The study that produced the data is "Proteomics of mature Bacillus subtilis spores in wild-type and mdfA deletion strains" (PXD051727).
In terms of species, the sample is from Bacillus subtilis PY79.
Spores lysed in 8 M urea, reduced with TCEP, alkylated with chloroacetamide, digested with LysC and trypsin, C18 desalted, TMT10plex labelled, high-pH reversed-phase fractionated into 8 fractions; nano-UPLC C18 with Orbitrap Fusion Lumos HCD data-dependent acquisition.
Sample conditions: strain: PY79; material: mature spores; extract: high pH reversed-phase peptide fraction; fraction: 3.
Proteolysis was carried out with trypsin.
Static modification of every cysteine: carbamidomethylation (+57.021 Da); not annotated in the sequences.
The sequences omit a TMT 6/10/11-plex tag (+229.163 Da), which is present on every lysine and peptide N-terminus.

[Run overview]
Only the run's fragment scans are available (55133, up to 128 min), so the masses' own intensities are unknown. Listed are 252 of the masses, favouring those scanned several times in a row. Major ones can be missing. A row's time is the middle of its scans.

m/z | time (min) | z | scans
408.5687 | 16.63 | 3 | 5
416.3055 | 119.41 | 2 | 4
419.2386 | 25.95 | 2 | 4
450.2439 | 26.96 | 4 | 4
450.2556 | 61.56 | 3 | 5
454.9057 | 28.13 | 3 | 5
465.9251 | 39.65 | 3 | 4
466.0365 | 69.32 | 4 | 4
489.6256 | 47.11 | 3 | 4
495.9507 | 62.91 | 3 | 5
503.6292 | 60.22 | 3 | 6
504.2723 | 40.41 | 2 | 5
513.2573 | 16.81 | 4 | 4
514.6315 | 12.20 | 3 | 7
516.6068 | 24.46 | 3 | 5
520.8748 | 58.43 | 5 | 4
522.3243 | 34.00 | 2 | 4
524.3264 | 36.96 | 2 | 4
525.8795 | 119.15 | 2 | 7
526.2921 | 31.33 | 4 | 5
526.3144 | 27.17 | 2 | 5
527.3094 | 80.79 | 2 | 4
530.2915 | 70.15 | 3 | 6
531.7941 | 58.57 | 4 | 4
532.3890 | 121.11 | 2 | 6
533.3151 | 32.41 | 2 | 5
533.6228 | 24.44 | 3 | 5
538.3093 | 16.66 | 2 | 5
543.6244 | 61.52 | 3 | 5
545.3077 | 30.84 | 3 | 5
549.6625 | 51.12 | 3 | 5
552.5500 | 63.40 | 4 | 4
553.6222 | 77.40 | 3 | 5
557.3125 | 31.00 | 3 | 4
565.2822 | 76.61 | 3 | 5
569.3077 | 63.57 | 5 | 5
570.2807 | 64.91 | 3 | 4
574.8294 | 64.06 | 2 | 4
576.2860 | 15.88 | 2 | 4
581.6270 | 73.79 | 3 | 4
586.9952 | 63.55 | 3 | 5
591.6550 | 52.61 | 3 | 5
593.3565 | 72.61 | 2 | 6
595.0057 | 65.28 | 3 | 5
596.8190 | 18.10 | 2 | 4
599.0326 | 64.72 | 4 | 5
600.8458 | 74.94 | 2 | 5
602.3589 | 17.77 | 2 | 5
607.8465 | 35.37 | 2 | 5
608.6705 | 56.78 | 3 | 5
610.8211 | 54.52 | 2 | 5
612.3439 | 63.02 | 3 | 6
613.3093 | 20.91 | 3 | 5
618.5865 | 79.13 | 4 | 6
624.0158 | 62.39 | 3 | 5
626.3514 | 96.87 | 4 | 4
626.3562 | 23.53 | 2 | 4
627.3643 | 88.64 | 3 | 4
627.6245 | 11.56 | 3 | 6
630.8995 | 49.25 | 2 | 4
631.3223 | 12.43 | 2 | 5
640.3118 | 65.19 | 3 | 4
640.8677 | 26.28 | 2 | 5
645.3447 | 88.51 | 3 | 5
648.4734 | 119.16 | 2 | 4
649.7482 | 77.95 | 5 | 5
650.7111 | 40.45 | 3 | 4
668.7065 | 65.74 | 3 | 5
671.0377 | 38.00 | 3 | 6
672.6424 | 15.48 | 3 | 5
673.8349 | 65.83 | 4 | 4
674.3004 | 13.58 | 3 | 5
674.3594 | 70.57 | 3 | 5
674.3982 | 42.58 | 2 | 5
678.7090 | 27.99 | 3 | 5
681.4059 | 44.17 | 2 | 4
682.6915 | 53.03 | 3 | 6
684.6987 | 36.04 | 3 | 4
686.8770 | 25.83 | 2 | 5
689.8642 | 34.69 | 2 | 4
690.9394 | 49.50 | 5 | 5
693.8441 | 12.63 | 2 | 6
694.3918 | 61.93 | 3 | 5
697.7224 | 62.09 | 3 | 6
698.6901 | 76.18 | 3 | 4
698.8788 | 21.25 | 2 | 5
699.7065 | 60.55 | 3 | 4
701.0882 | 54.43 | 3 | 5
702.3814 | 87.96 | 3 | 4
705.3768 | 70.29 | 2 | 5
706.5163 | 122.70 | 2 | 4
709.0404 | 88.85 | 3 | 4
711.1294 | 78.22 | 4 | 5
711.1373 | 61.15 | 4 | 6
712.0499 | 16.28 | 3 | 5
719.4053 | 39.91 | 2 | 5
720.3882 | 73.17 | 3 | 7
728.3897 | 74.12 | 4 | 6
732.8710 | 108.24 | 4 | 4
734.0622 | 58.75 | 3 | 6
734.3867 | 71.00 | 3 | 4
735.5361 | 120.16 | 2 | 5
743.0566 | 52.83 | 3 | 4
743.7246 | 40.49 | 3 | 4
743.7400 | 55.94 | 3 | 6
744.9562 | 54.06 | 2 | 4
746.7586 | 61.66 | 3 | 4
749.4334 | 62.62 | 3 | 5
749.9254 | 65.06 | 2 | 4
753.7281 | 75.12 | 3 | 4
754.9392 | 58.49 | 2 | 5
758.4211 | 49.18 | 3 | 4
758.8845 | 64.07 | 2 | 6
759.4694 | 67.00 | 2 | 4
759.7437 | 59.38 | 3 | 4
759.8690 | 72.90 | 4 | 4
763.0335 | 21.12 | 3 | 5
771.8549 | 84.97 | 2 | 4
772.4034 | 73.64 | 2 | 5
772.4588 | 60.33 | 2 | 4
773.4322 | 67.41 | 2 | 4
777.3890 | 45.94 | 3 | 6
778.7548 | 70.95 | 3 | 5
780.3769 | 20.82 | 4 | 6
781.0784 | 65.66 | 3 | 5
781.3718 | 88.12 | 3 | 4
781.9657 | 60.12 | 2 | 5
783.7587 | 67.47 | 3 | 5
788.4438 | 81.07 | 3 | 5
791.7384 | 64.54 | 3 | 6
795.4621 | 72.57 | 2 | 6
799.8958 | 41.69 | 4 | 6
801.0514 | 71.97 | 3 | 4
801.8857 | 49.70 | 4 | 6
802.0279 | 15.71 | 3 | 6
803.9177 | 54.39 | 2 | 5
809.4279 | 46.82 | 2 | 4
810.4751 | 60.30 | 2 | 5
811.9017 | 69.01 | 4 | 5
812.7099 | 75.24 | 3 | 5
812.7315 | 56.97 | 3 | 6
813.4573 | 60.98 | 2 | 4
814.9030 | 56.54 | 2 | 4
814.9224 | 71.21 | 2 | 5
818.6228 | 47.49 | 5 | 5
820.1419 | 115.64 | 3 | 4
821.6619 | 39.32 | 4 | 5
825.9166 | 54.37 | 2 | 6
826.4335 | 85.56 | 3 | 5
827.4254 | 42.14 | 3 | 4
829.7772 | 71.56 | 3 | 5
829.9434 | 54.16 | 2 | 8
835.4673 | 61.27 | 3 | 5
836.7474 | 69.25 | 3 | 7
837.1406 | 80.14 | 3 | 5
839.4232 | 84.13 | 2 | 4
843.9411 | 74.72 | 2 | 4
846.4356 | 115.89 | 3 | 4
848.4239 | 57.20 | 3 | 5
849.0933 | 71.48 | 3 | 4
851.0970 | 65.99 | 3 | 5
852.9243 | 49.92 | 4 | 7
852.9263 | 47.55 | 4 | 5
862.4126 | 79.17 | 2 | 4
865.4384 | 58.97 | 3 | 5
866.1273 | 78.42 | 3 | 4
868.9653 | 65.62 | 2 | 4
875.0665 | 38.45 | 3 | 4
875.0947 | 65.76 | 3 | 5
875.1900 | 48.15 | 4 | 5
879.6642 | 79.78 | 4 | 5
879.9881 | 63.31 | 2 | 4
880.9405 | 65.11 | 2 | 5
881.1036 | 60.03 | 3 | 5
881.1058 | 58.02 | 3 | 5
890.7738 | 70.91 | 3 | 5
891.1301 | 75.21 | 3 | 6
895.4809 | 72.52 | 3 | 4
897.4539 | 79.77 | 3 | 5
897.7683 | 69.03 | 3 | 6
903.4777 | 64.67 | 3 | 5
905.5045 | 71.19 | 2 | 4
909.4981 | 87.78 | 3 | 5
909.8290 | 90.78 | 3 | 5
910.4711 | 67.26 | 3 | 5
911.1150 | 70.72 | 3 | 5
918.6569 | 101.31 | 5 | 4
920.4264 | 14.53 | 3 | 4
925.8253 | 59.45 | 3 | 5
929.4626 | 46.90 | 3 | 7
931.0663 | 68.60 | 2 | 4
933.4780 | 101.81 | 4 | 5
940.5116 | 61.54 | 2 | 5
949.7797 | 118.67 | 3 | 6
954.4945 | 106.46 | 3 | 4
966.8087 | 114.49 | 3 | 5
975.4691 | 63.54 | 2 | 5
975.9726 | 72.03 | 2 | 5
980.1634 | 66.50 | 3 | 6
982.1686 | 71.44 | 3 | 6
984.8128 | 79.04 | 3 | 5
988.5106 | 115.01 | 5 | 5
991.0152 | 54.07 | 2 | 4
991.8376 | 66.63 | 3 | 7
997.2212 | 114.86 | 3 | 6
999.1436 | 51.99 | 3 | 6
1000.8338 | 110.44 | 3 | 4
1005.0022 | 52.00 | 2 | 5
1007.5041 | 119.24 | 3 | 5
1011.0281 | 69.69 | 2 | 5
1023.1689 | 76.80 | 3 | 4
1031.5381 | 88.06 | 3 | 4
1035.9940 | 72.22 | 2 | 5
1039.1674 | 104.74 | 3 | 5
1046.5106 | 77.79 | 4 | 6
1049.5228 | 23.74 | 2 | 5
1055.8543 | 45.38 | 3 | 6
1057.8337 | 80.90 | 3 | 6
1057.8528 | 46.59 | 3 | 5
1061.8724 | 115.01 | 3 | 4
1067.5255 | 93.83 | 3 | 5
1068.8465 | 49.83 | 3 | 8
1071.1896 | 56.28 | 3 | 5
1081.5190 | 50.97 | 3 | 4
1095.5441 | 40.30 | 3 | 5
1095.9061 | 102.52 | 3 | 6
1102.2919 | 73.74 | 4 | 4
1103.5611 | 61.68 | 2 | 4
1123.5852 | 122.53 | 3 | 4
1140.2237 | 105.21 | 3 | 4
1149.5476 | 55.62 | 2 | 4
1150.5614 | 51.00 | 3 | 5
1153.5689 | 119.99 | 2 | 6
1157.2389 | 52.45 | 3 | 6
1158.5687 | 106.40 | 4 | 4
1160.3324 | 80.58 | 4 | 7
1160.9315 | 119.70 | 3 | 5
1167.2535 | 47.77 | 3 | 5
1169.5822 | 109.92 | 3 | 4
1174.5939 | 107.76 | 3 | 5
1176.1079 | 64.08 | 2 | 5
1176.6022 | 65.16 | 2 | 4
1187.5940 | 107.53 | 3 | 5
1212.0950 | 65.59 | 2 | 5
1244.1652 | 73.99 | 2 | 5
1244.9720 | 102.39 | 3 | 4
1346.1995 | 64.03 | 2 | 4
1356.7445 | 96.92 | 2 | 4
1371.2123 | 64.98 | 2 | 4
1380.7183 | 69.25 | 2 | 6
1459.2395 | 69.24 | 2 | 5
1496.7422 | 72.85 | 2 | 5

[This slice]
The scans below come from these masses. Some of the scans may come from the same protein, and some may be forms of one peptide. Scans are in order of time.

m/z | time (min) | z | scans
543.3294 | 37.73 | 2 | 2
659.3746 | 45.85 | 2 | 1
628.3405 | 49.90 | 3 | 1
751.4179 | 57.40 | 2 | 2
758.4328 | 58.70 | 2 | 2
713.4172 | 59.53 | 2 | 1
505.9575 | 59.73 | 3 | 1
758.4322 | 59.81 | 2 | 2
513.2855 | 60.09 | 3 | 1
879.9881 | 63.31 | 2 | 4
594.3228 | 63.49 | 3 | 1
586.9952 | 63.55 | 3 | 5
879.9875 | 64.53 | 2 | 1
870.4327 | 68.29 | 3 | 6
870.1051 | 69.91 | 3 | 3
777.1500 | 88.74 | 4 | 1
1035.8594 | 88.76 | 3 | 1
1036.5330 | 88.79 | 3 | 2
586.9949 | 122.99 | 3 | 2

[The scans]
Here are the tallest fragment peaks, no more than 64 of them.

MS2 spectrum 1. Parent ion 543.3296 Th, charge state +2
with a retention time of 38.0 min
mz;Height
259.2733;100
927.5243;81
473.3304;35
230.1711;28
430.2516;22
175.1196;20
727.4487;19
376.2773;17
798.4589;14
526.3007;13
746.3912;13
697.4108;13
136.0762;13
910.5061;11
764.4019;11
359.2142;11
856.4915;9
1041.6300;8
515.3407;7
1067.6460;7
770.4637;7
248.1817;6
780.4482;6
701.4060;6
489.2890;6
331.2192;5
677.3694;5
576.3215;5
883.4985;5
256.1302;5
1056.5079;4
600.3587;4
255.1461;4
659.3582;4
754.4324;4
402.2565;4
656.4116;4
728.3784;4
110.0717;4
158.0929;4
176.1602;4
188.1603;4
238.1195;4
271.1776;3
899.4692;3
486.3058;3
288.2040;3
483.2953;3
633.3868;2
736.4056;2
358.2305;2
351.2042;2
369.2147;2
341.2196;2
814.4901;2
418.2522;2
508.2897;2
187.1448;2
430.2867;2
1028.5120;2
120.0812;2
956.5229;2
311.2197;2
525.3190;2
Call: EALPGTIR
How sure: probable, 95%
From: Nucleoside diphosphate kinase (ndk, P31103)
Assigned peaks:
- y1-NH3, 158.0929
- y1, 175.1196
- cleaved tag, 230.1711
- int PGT-H2O, 238.1195
- int PGT, 256.1302
- y2-NH3, 271.1776
- y2, 288.2040
- a1, 331.2192
- b1, 359.2142
- int LPGT, 369.2147
- a2, 402.2565
- b2, 430.2516
- a3, 515.3407
- y5-NH3, 526.3007
- y6, 656.4116
- b5, 697.4108
- y7, 727.4487
- a6, 770.4637
- b6-H2O, 780.4482
- b6, 798.4589

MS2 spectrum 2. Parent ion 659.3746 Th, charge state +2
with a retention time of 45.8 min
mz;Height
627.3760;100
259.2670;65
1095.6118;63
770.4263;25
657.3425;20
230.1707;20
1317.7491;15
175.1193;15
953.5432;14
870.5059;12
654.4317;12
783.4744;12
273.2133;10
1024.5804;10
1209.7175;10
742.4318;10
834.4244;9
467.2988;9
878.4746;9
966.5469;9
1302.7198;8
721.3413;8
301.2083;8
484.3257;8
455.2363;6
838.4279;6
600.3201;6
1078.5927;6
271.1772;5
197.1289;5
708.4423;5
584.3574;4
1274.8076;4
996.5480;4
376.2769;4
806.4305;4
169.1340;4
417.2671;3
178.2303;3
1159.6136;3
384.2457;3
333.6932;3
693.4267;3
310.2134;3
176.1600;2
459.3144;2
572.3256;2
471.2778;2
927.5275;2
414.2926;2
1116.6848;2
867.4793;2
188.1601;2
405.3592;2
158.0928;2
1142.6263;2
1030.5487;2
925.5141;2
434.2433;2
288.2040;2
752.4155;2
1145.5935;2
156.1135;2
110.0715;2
Call: AM(+15.99)SEGIPVIR
How sure: secure, 99%
From: UDP-N-acetylmuramate--L-alanine ligase (murC, P40778)
Assigned peaks:
- y1-NH3, 158.0928
- y1, 175.1193
- cleaved tag, 230.1707
- y2-NH3, 271.1772
- a1, 273.2133
- y2, 288.2040
- b1, 301.2083
- b2-CH4SO, 384.2457
- y4-NH3, 467.2988
- b3-CH4SO, 471.2778
- y4, 484.3257
- b4-CH4SO, 600.3201
- precursor-CH4SO^2+, 627.3760
- y6, 654.4317
- b5-CH4SO, 657.3425
- b5, 721.3413
- b6-CH4SO, 770.4263
- y7, 783.4744
- a6, 806.4305
- b6, 834.4244
- b7-CH4SO, 867.4793
- y8, 870.5059
- y9-CH4SO, 953.5432
- b8-CH4SO, 966.5469
- b8, 1030.5487
- precursor, 1317.7491

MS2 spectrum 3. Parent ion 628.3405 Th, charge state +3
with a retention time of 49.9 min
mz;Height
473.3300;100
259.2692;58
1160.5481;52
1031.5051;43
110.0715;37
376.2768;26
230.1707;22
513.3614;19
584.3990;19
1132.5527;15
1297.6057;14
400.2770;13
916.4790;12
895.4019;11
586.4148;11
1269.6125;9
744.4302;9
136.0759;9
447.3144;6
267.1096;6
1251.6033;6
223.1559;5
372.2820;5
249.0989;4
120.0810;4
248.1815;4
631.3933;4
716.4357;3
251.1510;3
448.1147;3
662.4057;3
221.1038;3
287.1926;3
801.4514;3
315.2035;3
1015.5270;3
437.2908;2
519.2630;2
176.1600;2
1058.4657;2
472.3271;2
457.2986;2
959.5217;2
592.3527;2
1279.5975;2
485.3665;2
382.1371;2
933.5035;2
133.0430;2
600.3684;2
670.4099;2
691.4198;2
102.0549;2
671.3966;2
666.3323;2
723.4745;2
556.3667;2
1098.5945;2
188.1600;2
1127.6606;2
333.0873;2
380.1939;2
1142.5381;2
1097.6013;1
Call: GIIACGDDEHLPK
How sure: secure, 99%
From: UDP-N-acetylmuramate--L-alanine ligase (murC, P40778)
Assigned peaks:
- imm(E), 102.0549
- imm(H), 110.0715
- imm(C(cam)), 133.0430
- int HL-CO, 223.1559
- cleaved tag, 230.1707
- int EH-H2O, 249.0989
- int HL, 251.1510
- int EH, 267.1096
- b1, 287.1926
- int CGD, 333.0873
- a2, 372.2820
- y1, 376.2768
- int EHL, 380.1939
- int DEH, 382.1371
- b2, 400.2770
- int CGDD, 448.1147
- y2, 473.3300
- a3, 485.3665
- b3, 513.3614
- b4, 584.3990
- y3, 586.4148
- a5, 716.4357
- y4, 723.4745
- b5, 744.4302
- b6, 801.4514
- b7, 916.4790
- b8, 1031.5051
- a9, 1132.5527
- b9-H2O, 1142.5381
- b9, 1160.5481
- a10, 1269.6125
- b10-H2O, 1279.5975
- b10, 1297.6057

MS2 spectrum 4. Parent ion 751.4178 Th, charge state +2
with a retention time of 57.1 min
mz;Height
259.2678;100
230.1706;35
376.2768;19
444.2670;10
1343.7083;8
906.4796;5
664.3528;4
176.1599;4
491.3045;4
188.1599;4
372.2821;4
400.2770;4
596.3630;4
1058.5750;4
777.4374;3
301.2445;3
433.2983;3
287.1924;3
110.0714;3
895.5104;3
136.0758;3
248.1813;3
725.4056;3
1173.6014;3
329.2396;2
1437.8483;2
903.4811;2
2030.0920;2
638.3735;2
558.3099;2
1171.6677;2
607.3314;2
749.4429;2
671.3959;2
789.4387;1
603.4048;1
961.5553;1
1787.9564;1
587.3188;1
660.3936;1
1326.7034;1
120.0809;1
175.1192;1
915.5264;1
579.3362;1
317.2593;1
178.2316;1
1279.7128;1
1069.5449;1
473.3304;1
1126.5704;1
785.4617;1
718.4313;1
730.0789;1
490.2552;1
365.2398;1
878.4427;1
Call: VDYGLEYGK
How sure: secure, 99%
From: Adenine phosphoribosyltransferase (apt, O34443)
Assigned peaks:
- imm(Y), 136.0758
- cleaved tag, 230.1706
- a1, 301.2445
- b1, 329.2396
- y1, 376.2768
- y2, 433.2983
- b2, 444.2670
- a3, 579.3362
- y3, 596.3630
- b3, 607.3314
- b4, 664.3528
- y4, 725.4056
- a5, 749.4429
- b5, 777.4374
- y6, 895.5104
- b6, 906.4796
- y7, 1058.5750
- b7, 1069.5449
- b8, 1126.5704
- y8, 1173.6014

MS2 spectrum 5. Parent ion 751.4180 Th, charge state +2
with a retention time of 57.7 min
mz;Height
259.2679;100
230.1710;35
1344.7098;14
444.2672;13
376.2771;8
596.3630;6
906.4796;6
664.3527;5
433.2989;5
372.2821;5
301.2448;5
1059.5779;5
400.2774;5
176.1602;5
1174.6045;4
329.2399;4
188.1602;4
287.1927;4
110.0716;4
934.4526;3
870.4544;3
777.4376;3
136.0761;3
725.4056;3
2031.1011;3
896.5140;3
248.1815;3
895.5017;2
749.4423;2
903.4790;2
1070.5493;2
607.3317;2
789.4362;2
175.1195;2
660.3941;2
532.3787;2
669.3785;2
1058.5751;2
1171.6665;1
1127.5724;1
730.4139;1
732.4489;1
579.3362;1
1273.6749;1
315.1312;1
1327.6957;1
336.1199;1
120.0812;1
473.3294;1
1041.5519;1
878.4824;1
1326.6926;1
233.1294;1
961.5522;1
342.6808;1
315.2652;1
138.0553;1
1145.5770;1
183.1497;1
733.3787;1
Same precursor as scan 4. Shared peaks include scan 4's b4, b5, b6, y1, y2, y3, y4 and y7.
Call: VDYGLEYGK
How sure: secure, 99%
From: Adenine phosphoribosyltransferase (apt, O34443)
Assigned peaks:
- imm(Y), 136.0761
- cleaved tag, 230.1710
- a1, 301.2448
- b1, 329.2399
- int DYG, 336.1199
- y1, 376.2771
- y2, 433.2989
- b2, 444.2672
- a3, 579.3362
- y3, 596.3630
- b3, 607.3317
- b4, 664.3527
- y4, 725.4056
- a5, 749.4423
- b5, 777.4376
- y6-NH3, 878.4824
- b6, 906.4796
- y7-NH3, 1041.5519
- y7, 1058.5751

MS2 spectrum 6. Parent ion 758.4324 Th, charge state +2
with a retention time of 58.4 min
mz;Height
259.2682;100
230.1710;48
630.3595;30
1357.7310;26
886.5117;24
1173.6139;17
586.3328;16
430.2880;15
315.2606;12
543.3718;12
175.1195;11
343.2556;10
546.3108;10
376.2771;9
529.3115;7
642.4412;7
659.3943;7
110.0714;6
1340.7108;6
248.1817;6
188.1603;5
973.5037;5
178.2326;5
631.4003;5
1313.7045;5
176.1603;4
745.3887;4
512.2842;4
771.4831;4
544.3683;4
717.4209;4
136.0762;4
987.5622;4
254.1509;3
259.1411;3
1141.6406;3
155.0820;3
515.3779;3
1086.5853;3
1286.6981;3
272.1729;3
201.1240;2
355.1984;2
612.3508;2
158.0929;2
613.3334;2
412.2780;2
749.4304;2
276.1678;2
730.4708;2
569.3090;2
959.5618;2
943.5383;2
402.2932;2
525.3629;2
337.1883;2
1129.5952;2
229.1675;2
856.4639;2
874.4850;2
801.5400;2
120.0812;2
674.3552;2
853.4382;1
Call: ISIVEDTPGVTR
How sure: secure, 99%
From: GTPase Der (der, P50743)
Assigned peaks:
- y1-NH3, 158.0929
- y1, 175.1195
- cleaved tag, 230.1710
- int PGV, 254.1509
- y2-NH3, 259.1411
- y2, 276.1678
- a1, 315.2606
- b1, 343.2556
- int TPGV, 355.1984
- a2, 402.2932
- b2-H2O, 412.2780
- b2, 430.2880
- y5-NH3, 512.2842
- a3, 515.3779
- b3-H2O, 525.3629
- y5, 529.3115
- b3, 543.3718
- y6-H2O, 612.3508
- y6-NH3, 613.3334
- y6, 630.3595
- b4, 642.4412
- y7, 745.3887
- precursor-H2O^2+, 749.4304
- b5, 771.4831
- b6, 886.5117
- a7, 959.5618
- y9, 973.5037
- b7, 987.5622
- y10, 1086.5853
- b9, 1141.6406
- y11, 1173.6139

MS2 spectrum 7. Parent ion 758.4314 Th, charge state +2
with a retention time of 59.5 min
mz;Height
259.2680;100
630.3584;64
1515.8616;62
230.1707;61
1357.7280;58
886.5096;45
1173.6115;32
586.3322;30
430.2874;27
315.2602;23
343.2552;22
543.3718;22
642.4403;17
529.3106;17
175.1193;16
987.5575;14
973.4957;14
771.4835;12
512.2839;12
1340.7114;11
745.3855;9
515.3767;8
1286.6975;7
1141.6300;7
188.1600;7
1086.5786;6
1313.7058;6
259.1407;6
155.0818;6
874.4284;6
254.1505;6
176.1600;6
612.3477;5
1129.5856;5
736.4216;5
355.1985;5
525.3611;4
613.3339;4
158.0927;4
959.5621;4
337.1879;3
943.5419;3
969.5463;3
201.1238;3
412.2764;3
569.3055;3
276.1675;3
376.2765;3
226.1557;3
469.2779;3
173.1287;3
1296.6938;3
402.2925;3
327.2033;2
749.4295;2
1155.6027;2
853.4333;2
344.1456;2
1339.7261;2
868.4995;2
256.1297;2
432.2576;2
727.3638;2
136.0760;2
The same precursor as scan 6. Recurring here: scan 6's y1, y2, y5, y6, y7, y9, y10 and y11.
Call: ISIVEDTPGVTR
How sure: secure, 99%
From: GTPase Der (der, P50743)
Assigned peaks:
- int PG, 155.0818
- y1-NH3, 158.0927
- int SI-CO, 173.1287
- y1, 175.1193
- int SI, 201.1238
- cleaved tag, 230.1707
- int PGV, 254.1505
- int TPG, 256.1297
- y2-NH3, 259.1407
- y2, 276.1675
- a1, 315.2602
- b1, 343.2552
- int VED, 344.1456
- int TPGV, 355.1985
- a2, 402.2925
- b2-H2O, 412.2764
- b2, 430.2874
- y4, 432.2576
- y5-NH3, 512.2839
- a3, 515.3767
- b3-H2O, 525.3611
- y5, 529.3106
- b3, 543.3718
- y6-H2O, 612.3477
- y6-NH3, 613.3339
- y6, 630.3584
- b4, 642.4403
- y7, 745.3855
- precursor-H2O^2+, 749.4295
- b5, 771.4835
- b6-H2O, 868.4995
- y8, 874.4284
- b6, 886.5096
- a7, 959.5621
- b7-H2O, 969.5463
- y9, 973.4957
- b7, 987.5575
- y10, 1086.5786
- b9, 1141.6300
- y11-H2O, 1155.6027
- y11, 1173.6115
- precursor, 1515.8616

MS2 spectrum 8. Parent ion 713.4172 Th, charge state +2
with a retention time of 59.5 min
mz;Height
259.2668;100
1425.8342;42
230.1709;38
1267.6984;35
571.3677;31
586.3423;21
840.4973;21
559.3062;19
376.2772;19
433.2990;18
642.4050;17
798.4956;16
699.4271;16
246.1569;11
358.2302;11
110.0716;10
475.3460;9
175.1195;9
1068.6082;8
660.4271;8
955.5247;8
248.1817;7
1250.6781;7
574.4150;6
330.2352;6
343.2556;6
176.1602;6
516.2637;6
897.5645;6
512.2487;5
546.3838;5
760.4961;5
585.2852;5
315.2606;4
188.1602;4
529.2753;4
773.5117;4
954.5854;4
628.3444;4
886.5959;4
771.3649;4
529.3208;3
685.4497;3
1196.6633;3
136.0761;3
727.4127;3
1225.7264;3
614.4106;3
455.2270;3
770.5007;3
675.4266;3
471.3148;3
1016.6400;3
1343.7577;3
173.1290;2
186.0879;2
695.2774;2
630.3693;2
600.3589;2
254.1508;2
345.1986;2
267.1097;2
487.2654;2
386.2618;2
Call: QIDLVVGPEAR
How sure: secure, 99%
From: Adenine phosphoribosyltransferase (apt, O34443)
Assigned peaks:
- y1, 175.1195
- cleaved tag, 230.1709
- y2, 246.1569
- int VGP, 254.1508
- a1, 330.2352
- b1, 358.2302
- y4-NH3, 455.2270
- b2, 471.3148
- y5-NH3, 512.2487
- y5, 529.2753
- b3, 586.3423
- y6, 628.3444
- b4, 699.4271
- y7, 727.4127
- a5, 770.5007
- b5, 798.4956
- y8, 840.4973
- b6, 897.5645
- b7, 954.5854
- y9, 955.5247
- y10, 1068.6082
- precursor, 1425.8342

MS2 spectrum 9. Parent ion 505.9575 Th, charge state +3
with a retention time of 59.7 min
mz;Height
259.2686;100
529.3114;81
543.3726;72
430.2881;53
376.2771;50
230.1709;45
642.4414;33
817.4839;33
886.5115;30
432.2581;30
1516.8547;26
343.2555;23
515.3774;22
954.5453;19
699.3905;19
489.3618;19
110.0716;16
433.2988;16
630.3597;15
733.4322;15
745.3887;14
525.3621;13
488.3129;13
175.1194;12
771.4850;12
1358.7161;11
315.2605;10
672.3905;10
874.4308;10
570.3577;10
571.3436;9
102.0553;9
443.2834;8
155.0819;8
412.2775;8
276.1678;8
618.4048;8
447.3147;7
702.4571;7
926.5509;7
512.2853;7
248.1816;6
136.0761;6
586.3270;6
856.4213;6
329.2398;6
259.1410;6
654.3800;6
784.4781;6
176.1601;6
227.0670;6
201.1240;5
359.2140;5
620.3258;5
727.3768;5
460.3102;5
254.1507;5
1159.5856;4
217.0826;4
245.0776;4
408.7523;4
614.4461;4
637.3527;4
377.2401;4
The same neutral mass as scan 6, in a different charge state. Recurring here: scan 6's b4, b5, b6, y1, y2, y5, y6 and y7.
Call: ISIVEDTPGVTR
How sure: secure, 99%
From: GTPase Der (der, P50743)
Assigned peaks:
- imm(E), 102.0553
- int PG, 155.0819
- y1, 175.1194
- int SI, 201.1240
- int DT, 217.0826
- int ED-H2O, 227.0670
- cleaved tag, 230.1709
- int ED, 245.0776
- int PGV, 254.1507
- y2-NH3, 259.1410
- y2, 276.1678
- a1, 315.2605
- b1, 343.2555
- b2-H2O, 412.2775
- b2, 430.2881
- y4, 432.2581
- y5-NH3, 512.2853
- a3, 515.3774
- b3-H2O, 525.3621
- y5, 529.3114
- b3, 543.3726
- a4, 614.4461
- y6, 630.3597
- b4, 642.4414
- y7-H2O, 727.3768
- y7, 745.3887
- b5, 771.4850
- y8-H2O, 856.4213
- y8, 874.4308
- b6, 886.5115

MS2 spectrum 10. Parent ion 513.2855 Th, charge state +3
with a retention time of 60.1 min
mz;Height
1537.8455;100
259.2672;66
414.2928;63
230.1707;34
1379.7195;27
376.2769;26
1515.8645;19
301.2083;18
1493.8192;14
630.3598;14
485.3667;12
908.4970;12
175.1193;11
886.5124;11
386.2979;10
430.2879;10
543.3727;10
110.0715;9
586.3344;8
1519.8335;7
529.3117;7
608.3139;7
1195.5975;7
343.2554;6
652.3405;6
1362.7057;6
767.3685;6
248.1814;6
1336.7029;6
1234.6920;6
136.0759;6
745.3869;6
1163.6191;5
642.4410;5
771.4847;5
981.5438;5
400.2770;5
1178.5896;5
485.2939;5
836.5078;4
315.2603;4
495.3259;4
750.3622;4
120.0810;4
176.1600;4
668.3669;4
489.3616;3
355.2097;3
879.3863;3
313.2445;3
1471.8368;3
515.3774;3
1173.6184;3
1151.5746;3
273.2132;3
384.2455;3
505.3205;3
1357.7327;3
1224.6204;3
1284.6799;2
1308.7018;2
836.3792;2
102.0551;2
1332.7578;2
Against scan 9, this peptide measures about 21.98 Da heavier. The peaks in common include scan 9's b1, b2, b3, b4, b5, y1, y5 and y6. Moved by the same mass: that scan's b6 to 908.4970, y7 to 767.3685.
Call: ISIVEDTPGVTR with a sodium ion in place of a proton (+21.982 Da); the site is not settled
How sure: probable, 90%
From: GTPase Der (der, P50743)
Assigned peaks:
- imm(E), 102.0551
- y1, 175.1193
- cleaved tag, 230.1707
- a1, 315.2603
- b1, 343.2554
- b2, 430.2879
- a3, 515.3774
- y5, 529.3117
- b3, 543.3727
- y6, 630.3598
- b4, 642.4410
- y7, 767.3685
- b5, 771.4847
- y8-NH3, 879.3863
- b6, 908.4970
- b9, 1163.6191
- y11, 1195.5975
- precursor, 1537.8455

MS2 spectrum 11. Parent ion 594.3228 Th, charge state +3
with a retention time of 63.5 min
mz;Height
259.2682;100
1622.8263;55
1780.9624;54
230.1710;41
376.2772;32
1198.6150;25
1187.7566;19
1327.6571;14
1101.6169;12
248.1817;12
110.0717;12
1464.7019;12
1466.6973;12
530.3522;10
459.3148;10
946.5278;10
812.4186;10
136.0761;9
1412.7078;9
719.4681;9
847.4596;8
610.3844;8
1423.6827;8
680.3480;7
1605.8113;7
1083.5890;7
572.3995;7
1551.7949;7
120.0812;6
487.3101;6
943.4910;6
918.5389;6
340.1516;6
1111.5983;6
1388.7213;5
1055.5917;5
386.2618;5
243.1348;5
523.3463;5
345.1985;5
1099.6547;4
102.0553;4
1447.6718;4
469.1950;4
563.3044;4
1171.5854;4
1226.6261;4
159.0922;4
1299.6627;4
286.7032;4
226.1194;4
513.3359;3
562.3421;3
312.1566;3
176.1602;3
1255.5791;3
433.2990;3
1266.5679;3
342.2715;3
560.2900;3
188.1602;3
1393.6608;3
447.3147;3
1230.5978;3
Call: none found

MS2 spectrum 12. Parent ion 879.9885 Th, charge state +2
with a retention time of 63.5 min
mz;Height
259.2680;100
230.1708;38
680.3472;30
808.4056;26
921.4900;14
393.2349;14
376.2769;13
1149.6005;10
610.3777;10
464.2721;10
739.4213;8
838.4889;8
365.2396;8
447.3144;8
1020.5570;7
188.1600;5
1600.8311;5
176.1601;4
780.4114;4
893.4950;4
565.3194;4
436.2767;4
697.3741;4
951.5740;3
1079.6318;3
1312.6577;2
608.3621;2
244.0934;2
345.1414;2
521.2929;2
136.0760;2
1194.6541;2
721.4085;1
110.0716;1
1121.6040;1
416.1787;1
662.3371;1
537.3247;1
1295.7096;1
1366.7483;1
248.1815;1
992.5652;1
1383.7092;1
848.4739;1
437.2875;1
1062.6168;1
Call: YATDQIVEYAK
How sure: secure, 99%
From: Adenine phosphoribosyltransferase (apt, O34443)
Assigned peaks:
- imm(Y), 136.0760
- cleaved tag, 230.1708
- int DQ, 244.0934
- int TDQ, 345.1414
- a1, 365.2396
- y1, 376.2769
- b1, 393.2349
- int ATDQ, 416.1787
- a2, 436.2767
- y2, 447.3144
- b2, 464.2721
- a3, 537.3247
- b3, 565.3194
- y3, 610.3777
- b4-H2O, 662.3371
- b4, 680.3472
- y4-H2O, 721.4085
- y4, 739.4213
- a5, 780.4114
- b5, 808.4056
- y5, 838.4889
- a6, 893.4950
- b6, 921.4900
- y6, 951.5740
- a7, 992.5652
- b7, 1020.5570
- y7, 1079.6318
- a8, 1121.6040
- b8, 1149.6005
- y8, 1194.6541
- y9, 1295.7096
- b9, 1312.6577
- y10, 1366.7483
- b10, 1383.7092

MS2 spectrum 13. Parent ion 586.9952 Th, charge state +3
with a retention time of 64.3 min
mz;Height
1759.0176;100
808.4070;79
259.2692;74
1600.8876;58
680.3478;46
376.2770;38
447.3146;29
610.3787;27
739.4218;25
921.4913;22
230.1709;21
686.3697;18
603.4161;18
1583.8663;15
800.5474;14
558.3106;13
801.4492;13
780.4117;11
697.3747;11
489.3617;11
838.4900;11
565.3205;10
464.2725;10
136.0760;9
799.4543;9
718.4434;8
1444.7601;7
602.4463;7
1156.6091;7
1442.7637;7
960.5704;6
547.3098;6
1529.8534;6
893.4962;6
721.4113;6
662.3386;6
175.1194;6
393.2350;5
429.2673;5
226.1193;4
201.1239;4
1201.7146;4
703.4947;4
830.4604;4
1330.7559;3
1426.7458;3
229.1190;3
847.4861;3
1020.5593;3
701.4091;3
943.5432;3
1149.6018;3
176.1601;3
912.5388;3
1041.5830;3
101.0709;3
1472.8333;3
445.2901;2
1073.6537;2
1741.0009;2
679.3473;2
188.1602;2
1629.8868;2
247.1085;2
The same neutral mass as scan 12, in a different charge state. Shared peaks include scan 12's b6, b7, b8, y1, y2, y3, y4 and y5.
Call: YATDQIVEYAK
How sure: secure, 99%
From: Adenine phosphoribosyltransferase (apt, O34443)
Assigned peaks:
- imm(Q), 101.0709
- imm(Y), 136.0760
- cleaved tag, 230.1709
- y1, 376.2770
- b1, 393.2350
- y2, 447.3146
- b2, 464.2725
- b3-H2O, 547.3098
- b3, 565.3205
- y3, 610.3787
- b4-H2O, 662.3386
- b4, 680.3478
- y4-H2O, 721.4113
- y4, 739.4218
- a5, 780.4117
- b5, 808.4070
- y5, 838.4900
- a6, 893.4962
- b6, 921.4913
- b7, 1020.5593
- b8, 1149.6018
Probable second peptide in the scan: GAAEQILEDAKR/3 at m/z 587.01, with y1 175.1194, b3 429.2673, b4 558.3106, y3 603.4161, b5 686.3697, y4 718.4434, b6 799.4543, y5 847.4861, b7 912.5388, y6 960.5704, b8 1041.5830, y7 1073.6537, b9 1156.6091, y8 1201.7146, y9 1330.7559, y11 1472.8333

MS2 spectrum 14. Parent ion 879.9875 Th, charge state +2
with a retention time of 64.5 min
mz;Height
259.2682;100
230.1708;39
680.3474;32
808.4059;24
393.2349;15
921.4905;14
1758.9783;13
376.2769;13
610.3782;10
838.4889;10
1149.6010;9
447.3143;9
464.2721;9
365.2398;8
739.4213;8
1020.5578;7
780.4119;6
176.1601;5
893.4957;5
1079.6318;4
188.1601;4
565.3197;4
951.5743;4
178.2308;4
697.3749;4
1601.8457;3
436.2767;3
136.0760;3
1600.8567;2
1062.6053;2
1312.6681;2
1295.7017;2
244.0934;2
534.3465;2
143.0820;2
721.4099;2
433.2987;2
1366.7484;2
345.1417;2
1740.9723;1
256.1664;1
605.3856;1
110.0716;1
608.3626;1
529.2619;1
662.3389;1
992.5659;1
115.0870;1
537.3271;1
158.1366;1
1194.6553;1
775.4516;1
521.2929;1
Same precursor as scan 12. Shared peaks include that scan's y3, y4, y5, y6, y7, y8, y9 and y10.
Call: YATDQIVEYAK
How sure: secure, 99%
From: Adenine phosphoribosyltransferase (apt, O34443)
Assigned peaks:
- imm(Y), 136.0760
- cleaved tag, 230.1708
- int DQ, 244.0934
- int TDQ, 345.1417
- a1, 365.2398
- y1, 376.2769
- b1, 393.2349
- a2, 436.2767
- y2, 447.3143
- b2, 464.2721
- a3, 537.3271
- b3, 565.3197
- y3, 610.3782
- b4-H2O, 662.3389
- b4, 680.3474
- y4-H2O, 721.4099
- y4, 739.4213
- a5, 780.4119
- b5, 808.4059
- y5, 838.4889
- a6, 893.4957
- b6, 921.4905
- y6, 951.5743
- a7, 992.5659
- b7, 1020.5578
- y7-NH3, 1062.6053
- y7, 1079.6318
- b8, 1149.6010
- y8, 1194.6553
- y9, 1295.7017
- b9, 1312.6681
- y10, 1366.7484
- precursor, 1758.9783

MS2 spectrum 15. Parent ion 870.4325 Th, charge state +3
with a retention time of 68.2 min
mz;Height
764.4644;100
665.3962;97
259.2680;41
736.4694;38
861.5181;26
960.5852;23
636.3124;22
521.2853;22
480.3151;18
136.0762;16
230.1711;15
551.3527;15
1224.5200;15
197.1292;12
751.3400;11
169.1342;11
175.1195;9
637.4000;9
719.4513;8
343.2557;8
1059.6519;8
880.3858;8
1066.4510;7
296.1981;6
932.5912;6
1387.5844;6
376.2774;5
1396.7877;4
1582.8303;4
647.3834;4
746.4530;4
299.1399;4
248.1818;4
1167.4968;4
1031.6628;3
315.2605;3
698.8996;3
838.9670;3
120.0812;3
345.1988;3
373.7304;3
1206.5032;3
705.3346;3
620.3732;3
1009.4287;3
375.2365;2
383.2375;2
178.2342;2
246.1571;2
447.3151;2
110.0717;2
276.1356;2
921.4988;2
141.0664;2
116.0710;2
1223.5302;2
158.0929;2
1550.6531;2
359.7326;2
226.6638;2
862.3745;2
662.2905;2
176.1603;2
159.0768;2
Call: IHANVPVVYYGTGEEN(+0.98)DFQAR
How sure: secure, 99%
From: UDP-N-acetylmuramate--L-alanine ligase (murC, P40778)
Assigned peaks:
- imm(H), 110.0717
- imm(F), 120.0812
- imm(Y), 136.0762
- int GT-H2O, 141.0664
- y1-NH3, 158.0929
- int GT, 159.0768
- int VP-CO, 169.1342
- y1, 175.1195
- int VP, 197.1292
- cleaved tag, 230.1711
- y2, 246.1571
- int FQ, 276.1356
- int VPV, 296.1981
- a1, 315.2605
- b1, 343.2557
- b5-H2O^2+, 373.7304
- b2, 480.3151
- y4, 521.2853
- b3, 551.3527
- y5, 636.3124
- a4, 637.4000
- b4-H2O, 647.3834
- b4, 665.3962
- a5, 736.4694
- b5-H2O, 746.4530
- y6, 751.3400
- b5, 764.4644
- b6, 861.5181
- y7-H2O, 862.3745
- y7, 880.3858
- a7, 932.5912
- b7, 960.5852
- y8, 1009.4287
- a8, 1031.6628
- b8, 1059.6519
- y9, 1066.4510
- y10, 1167.4968
- y11-H2O, 1206.5032
- y11, 1224.5200
- y12, 1387.5844
- y13, 1550.6531

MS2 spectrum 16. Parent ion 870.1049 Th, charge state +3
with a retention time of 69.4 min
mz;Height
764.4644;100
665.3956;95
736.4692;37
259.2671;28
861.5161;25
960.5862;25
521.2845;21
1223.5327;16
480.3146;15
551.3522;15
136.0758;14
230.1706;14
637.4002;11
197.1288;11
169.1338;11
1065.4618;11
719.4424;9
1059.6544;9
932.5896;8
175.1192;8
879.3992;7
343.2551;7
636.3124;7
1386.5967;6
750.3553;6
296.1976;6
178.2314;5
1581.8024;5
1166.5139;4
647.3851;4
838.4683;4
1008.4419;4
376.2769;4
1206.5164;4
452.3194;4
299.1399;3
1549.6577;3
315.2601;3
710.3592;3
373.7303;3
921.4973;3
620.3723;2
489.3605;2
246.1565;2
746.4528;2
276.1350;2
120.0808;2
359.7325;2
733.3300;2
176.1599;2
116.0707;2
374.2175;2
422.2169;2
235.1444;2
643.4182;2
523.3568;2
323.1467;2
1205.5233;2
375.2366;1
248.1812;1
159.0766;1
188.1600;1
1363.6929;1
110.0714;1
Compared with scan 15, the neutral mass is about 0.98 Da lighter. The peaks in common include scan 15's b5, b6, b7, b8, y1, y2, y4 and y5. Moved by the same mass: that scan's y6 to 750.3553, y7 to 879.3992, y8 to 1008.4419, y9 to 1065.4618, y10 to 1166.5139.
Call: IHANVPVVYYGTGEENDFQAR
How sure: secure, 99%
From: UDP-N-acetylmuramate--L-alanine ligase (murC, P40778)
Assigned peaks:
- imm(H), 110.0714
- imm(F), 120.0808
- imm(Y), 136.0758
- int GT, 159.0766
- int VP-CO, 169.1338
- y1, 175.1192
- int VP, 197.1288
- cleaved tag, 230.1706
- y2, 246.1565
- int FQ, 276.1350
- int VPV, 296.1976
- a1, 315.2601
- int HAN, 323.1467
- b1, 343.2551
- b5-H2O^2+, 373.7303
- y3, 374.2175
- int HANV, 422.2169
- a2, 452.3194
- b2, 480.3146
- y4, 521.2845
- a3, 523.3568
- b3, 551.3522
- y5, 636.3124
- a4, 637.4002
- b4-H2O, 647.3851
- b4, 665.3956
- y6-NH3, 733.3300
- a5, 736.4692
- b5-H2O, 746.4528
- y6, 750.3553
- b5, 764.4644
- b6, 861.5161
- y7, 879.3992
- a7, 932.5896
- b7, 960.5862
- y8, 1008.4419
- b8, 1059.6544
- y9, 1065.4618
- y10, 1166.5139
- y11-H2O, 1205.5233
- y11-NH3, 1206.5164
- y11, 1223.5327
- y12, 1386.5967
- y13, 1549.6577

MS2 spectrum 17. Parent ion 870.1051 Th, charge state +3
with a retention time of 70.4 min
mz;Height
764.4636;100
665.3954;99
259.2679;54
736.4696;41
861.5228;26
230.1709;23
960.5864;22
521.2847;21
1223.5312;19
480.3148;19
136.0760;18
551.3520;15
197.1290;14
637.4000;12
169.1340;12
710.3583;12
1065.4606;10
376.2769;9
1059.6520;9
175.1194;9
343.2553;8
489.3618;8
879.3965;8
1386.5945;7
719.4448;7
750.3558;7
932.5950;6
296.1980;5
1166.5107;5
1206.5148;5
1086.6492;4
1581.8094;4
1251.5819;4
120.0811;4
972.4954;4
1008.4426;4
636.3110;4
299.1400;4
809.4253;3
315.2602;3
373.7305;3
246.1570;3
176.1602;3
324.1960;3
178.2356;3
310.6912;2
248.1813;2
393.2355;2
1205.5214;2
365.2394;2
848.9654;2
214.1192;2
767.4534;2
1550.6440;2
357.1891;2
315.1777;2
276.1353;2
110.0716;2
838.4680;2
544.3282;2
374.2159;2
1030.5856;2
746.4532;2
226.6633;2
Same precursor as scan 16. Shared peaks include that scan's y5, y6, y7, y8, y9, y10, y11 and y12.
Call: IHANVPVVYYGTGEENDFQAR
How sure: secure, 99%
From: UDP-N-acetylmuramate--L-alanine ligase (murC, P40778)
Assigned peaks:
- imm(H), 110.0716
- imm(F), 120.0811
- imm(Y), 136.0760
- int VP-CO, 169.1340
- y1, 175.1194
- int VP, 197.1290
- int NV, 214.1192
- cleaved tag, 230.1709
- y2, 246.1570
- int FQ, 276.1353
- int VPV, 296.1980
- a1, 315.2602
- b4-H2O^2+, 324.1960
- b1, 343.2553
- y3-NH3, 357.1891
- b5-H2O^2+, 373.7305
- y3, 374.2159
- b2, 480.3148
- y4, 521.2847
- b3, 551.3520
- y5, 636.3110
- a4, 637.4000
- b4, 665.3954
- a5, 736.4696
- b5-H2O, 746.4532
- y6, 750.3558
- b5, 764.4636
- b6, 861.5228
- y7, 879.3965
- a7, 932.5950
- b7, 960.5864
- y8, 1008.4426
- b8, 1059.6520
- y9, 1065.4606
- y10, 1166.5107
- y11-H2O, 1205.5214
- y11-NH3, 1206.5148
- y11, 1223.5312
- y12, 1386.5945

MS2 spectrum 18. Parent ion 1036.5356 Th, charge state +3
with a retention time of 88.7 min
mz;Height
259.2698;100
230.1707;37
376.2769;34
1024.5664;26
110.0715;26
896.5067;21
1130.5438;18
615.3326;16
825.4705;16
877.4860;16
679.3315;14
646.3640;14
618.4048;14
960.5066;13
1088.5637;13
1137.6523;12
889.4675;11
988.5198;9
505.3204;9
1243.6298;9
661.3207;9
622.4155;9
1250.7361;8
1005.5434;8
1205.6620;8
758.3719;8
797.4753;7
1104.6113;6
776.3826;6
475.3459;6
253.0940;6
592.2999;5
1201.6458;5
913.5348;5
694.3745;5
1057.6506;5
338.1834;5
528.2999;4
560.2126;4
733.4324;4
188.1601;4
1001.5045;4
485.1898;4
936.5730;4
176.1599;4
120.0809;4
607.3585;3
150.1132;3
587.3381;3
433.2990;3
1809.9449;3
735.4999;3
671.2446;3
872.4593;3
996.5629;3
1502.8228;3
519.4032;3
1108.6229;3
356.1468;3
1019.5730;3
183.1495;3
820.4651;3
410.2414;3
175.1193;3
Call: GTGM(+15.99)SPLAQILHDNGYTVQGSDIEK at M+2
How sure: probable, 85%
Next best: GTGM(+15.99)SPLAQILHDN(+0.98)GYTVQGSDIEK at M+1 - outside chance, 10%
Either deamidation, or the instrument picked a heavier isotope.
From: UDP-N-acetylmuramate--L-alanine ligase (murC, P40778)
Assigned peaks, assuming the first:
- imm(H), 110.0715
- cleaved tag, 230.1707
- y1, 376.2769
- int PLAQ, 410.2414
- y2, 505.3204
- b4-CH4SO, 528.2999
- b4, 592.2999
- b5-CH4SO, 615.3326
- y3, 618.4048
- b5-H2O, 661.3207
- b5, 679.3315
- y4, 733.4324
- b6-H2O, 758.3719
- b6, 776.3826
- y5, 820.4651
- b7-CH4SO, 825.4705
- y6, 877.4860
- b7, 889.4675
- b8-CH4SO, 896.5067
- b8, 960.5066
- y7-NH3, 988.5198
- b17^2+, 1001.5045
- y7, 1005.5434
- b9-CH4SO, 1024.5664
- b9, 1088.5637
- y8, 1104.6113
- b10-CH4SO, 1137.6523
- b10, 1201.6458
- y9, 1205.6620
- b11-CH4SO, 1250.7361
- b13-CH4SO, 1502.8228

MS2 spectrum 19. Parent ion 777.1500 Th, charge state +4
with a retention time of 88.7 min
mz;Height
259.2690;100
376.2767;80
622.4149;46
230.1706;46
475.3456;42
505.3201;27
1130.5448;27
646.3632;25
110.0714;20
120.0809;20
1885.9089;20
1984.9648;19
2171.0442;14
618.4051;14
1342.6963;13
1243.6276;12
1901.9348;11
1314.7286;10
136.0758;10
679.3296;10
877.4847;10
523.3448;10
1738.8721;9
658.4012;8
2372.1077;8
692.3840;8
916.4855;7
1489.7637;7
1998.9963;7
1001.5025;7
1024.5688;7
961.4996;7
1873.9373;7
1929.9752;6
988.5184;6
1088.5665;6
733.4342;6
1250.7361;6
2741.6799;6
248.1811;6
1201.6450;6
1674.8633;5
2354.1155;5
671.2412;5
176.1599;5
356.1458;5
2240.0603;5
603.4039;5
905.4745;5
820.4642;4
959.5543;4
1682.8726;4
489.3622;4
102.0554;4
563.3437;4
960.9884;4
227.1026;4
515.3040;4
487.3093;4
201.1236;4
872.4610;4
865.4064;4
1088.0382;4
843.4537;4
Call: GTGM(+15.99)SPLAQILHDNGYTVQGSDIEK
How sure: probable, 90%
From: UDP-N-acetylmuramate--L-alanine ligase (murC, P40778)
Assigned peaks:
- imm(E), 102.0554
- imm(H), 110.0714
- imm(Y), 136.0758
- cleaved tag, 230.1706
- y1, 376.2767
- y2-H2O, 487.3093
- y2, 505.3201
- y3, 618.4051
- b5, 679.3296
- y4, 733.4342
- y5, 820.4642
- y6, 877.4847
- y7-NH3, 988.5184
- b17^2+, 1001.5025
- b9-CH4SO, 1024.5688
- b9, 1088.5665
- b10, 1201.6450
- b11-CH4SO, 1250.7361
- b11, 1314.7286
- b17-NH3, 1984.9648

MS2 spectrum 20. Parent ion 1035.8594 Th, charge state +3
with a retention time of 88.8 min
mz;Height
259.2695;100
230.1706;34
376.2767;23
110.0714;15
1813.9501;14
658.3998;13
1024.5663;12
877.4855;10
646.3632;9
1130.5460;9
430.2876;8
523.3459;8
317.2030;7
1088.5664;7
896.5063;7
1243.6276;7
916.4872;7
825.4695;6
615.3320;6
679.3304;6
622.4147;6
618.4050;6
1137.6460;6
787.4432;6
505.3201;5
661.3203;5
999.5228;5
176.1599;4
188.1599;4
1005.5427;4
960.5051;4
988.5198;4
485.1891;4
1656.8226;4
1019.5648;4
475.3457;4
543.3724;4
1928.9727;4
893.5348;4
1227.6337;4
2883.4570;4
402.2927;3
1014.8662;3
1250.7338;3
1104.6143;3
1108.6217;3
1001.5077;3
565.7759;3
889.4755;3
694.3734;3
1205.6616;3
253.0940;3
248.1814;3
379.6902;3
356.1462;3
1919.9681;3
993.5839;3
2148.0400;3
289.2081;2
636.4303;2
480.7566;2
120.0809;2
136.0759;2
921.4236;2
The same neutral mass as scan 19, in a different charge state and at about the same time. The peaks in common include scan 19's b5, b9, b17^2+, y1, y2, y3 and y6.
Call: GTGM(+15.99)SPLAQILHDNGYTVQGSDIEK
How sure: probable, 90%
From: UDP-N-acetylmuramate--L-alanine ligase (murC, P40778)
Assigned peaks:
- imm(H), 110.0714
- imm(Y), 136.0759
- cleaved tag, 230.1706
- y1, 376.2767
- y2, 505.3201
- b5-CH4SO, 615.3320
- y3, 618.4050
- b5-H2O, 661.3203
- b5, 679.3304
- b7-CH4SO, 825.4695
- y6, 877.4855
- b7, 889.4755
- b8-CH4SO, 896.5063
- b8, 960.5051
- y7-NH3, 988.5198
- b17^2+, 1001.5077
- y7, 1005.5427
- b9-CH4SO, 1024.5663
- b9, 1088.5664
- y8, 1104.6143
- b10-CH4SO, 1137.6460
- y9, 1205.6616
- b11-CH4SO, 1250.7338

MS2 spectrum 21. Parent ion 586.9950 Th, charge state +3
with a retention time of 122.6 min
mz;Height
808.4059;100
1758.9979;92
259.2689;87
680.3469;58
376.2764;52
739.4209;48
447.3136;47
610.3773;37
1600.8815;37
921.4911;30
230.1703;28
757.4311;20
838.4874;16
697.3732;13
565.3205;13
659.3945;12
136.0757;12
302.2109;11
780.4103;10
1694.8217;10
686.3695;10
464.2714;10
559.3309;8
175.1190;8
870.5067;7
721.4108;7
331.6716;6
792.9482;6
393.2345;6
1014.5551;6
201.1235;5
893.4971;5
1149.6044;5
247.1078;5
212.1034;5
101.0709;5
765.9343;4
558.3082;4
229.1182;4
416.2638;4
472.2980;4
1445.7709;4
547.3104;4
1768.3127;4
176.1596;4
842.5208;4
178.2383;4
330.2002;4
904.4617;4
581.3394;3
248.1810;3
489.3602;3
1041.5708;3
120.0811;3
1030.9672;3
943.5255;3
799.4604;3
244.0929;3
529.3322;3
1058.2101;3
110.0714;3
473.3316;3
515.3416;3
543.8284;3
Same precursor as scan 13, but 58 min later. Shared peaks include scan 13's b5, b6, b8, y1, y2, y3, y4 and y5.
Call: YATDQIVEYAK
How sure: secure, 99%
From: Adenine phosphoribosyltransferase (apt, O34443)
Assigned peaks:
- imm(Q), 101.0709
- imm(Y), 136.0757
- int VE-CO, 201.1235
- int VE, 229.1182
- cleaved tag, 230.1703
- int DQ, 244.0929
- y1, 376.2764
- b1, 393.2345
- y2, 447.3136
- b2, 464.2714
- b3-H2O, 547.3104
- b3, 565.3205
- y3, 610.3773
- b4, 680.3469
- y4-H2O, 721.4108
- y4, 739.4209
- a5, 780.4103
- b5, 808.4059
- y5, 838.4874
- a6, 893.4971
- b6-NH3, 904.4617
- b6, 921.4911
- b8, 1149.6044

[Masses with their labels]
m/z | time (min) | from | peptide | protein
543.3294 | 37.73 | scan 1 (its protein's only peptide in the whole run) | EALPGTIR | ndk (rests on one peptide)
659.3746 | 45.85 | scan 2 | AM(+15.99)SEGIPVIR | murC
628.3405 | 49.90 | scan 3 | GIIACGDDEHLPK | murC
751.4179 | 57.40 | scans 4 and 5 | VDYGLEYGK | apt
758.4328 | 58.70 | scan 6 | ISIVEDTPGVTR | der
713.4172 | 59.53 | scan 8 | QIDLVVGPEAR | apt
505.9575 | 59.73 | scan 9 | ISIVEDTPGVTR | der
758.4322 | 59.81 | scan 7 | ISIVEDTPGVTR | der
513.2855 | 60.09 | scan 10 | ISIVEDTPGVTR plus a sodium ion in place of a proton (+21.982 Da), site not determined | der
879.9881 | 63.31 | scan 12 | YATDQIVEYAK | apt
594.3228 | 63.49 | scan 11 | unlabelled | -
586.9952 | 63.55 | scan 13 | YATDQIVEYAK | apt
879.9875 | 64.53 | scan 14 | YATDQIVEYAK | apt
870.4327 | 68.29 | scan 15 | IHANVPVVYYGTGEEN(+0.98)DFQAR | murC
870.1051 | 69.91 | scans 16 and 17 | IHANVPVVYYGTGEENDFQAR | murC
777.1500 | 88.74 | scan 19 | GTGM(+15.99)SPLAQILHDNGYTVQGSDIEK | murC
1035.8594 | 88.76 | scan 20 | GTGM(+15.99)SPLAQILHDNGYTVQGSDIEK | murC
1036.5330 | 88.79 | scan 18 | GTGM(+15.99)SPLAQILHDNGYTVQGSDIEK at M+2 | murC
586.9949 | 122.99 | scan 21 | YATDQIVEYAK | apt

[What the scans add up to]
- Scans 2, 3, 15, 16, 17, 18, 19 and 20: 4 peptides of UDP-N-acetylmuramate--L-alanine ligase (murC, P40778). These scans cover residues 11-35, 80-89 and 199-232 of its 432 residues.
- Scans 4, 5, 8, 12, 13, 14 and 21: 3 peptides of Adenine phosphoribosyltransferase (apt, O34443). These scans cover residues 35-45, 48-58 and 90-98 of its 170 residues.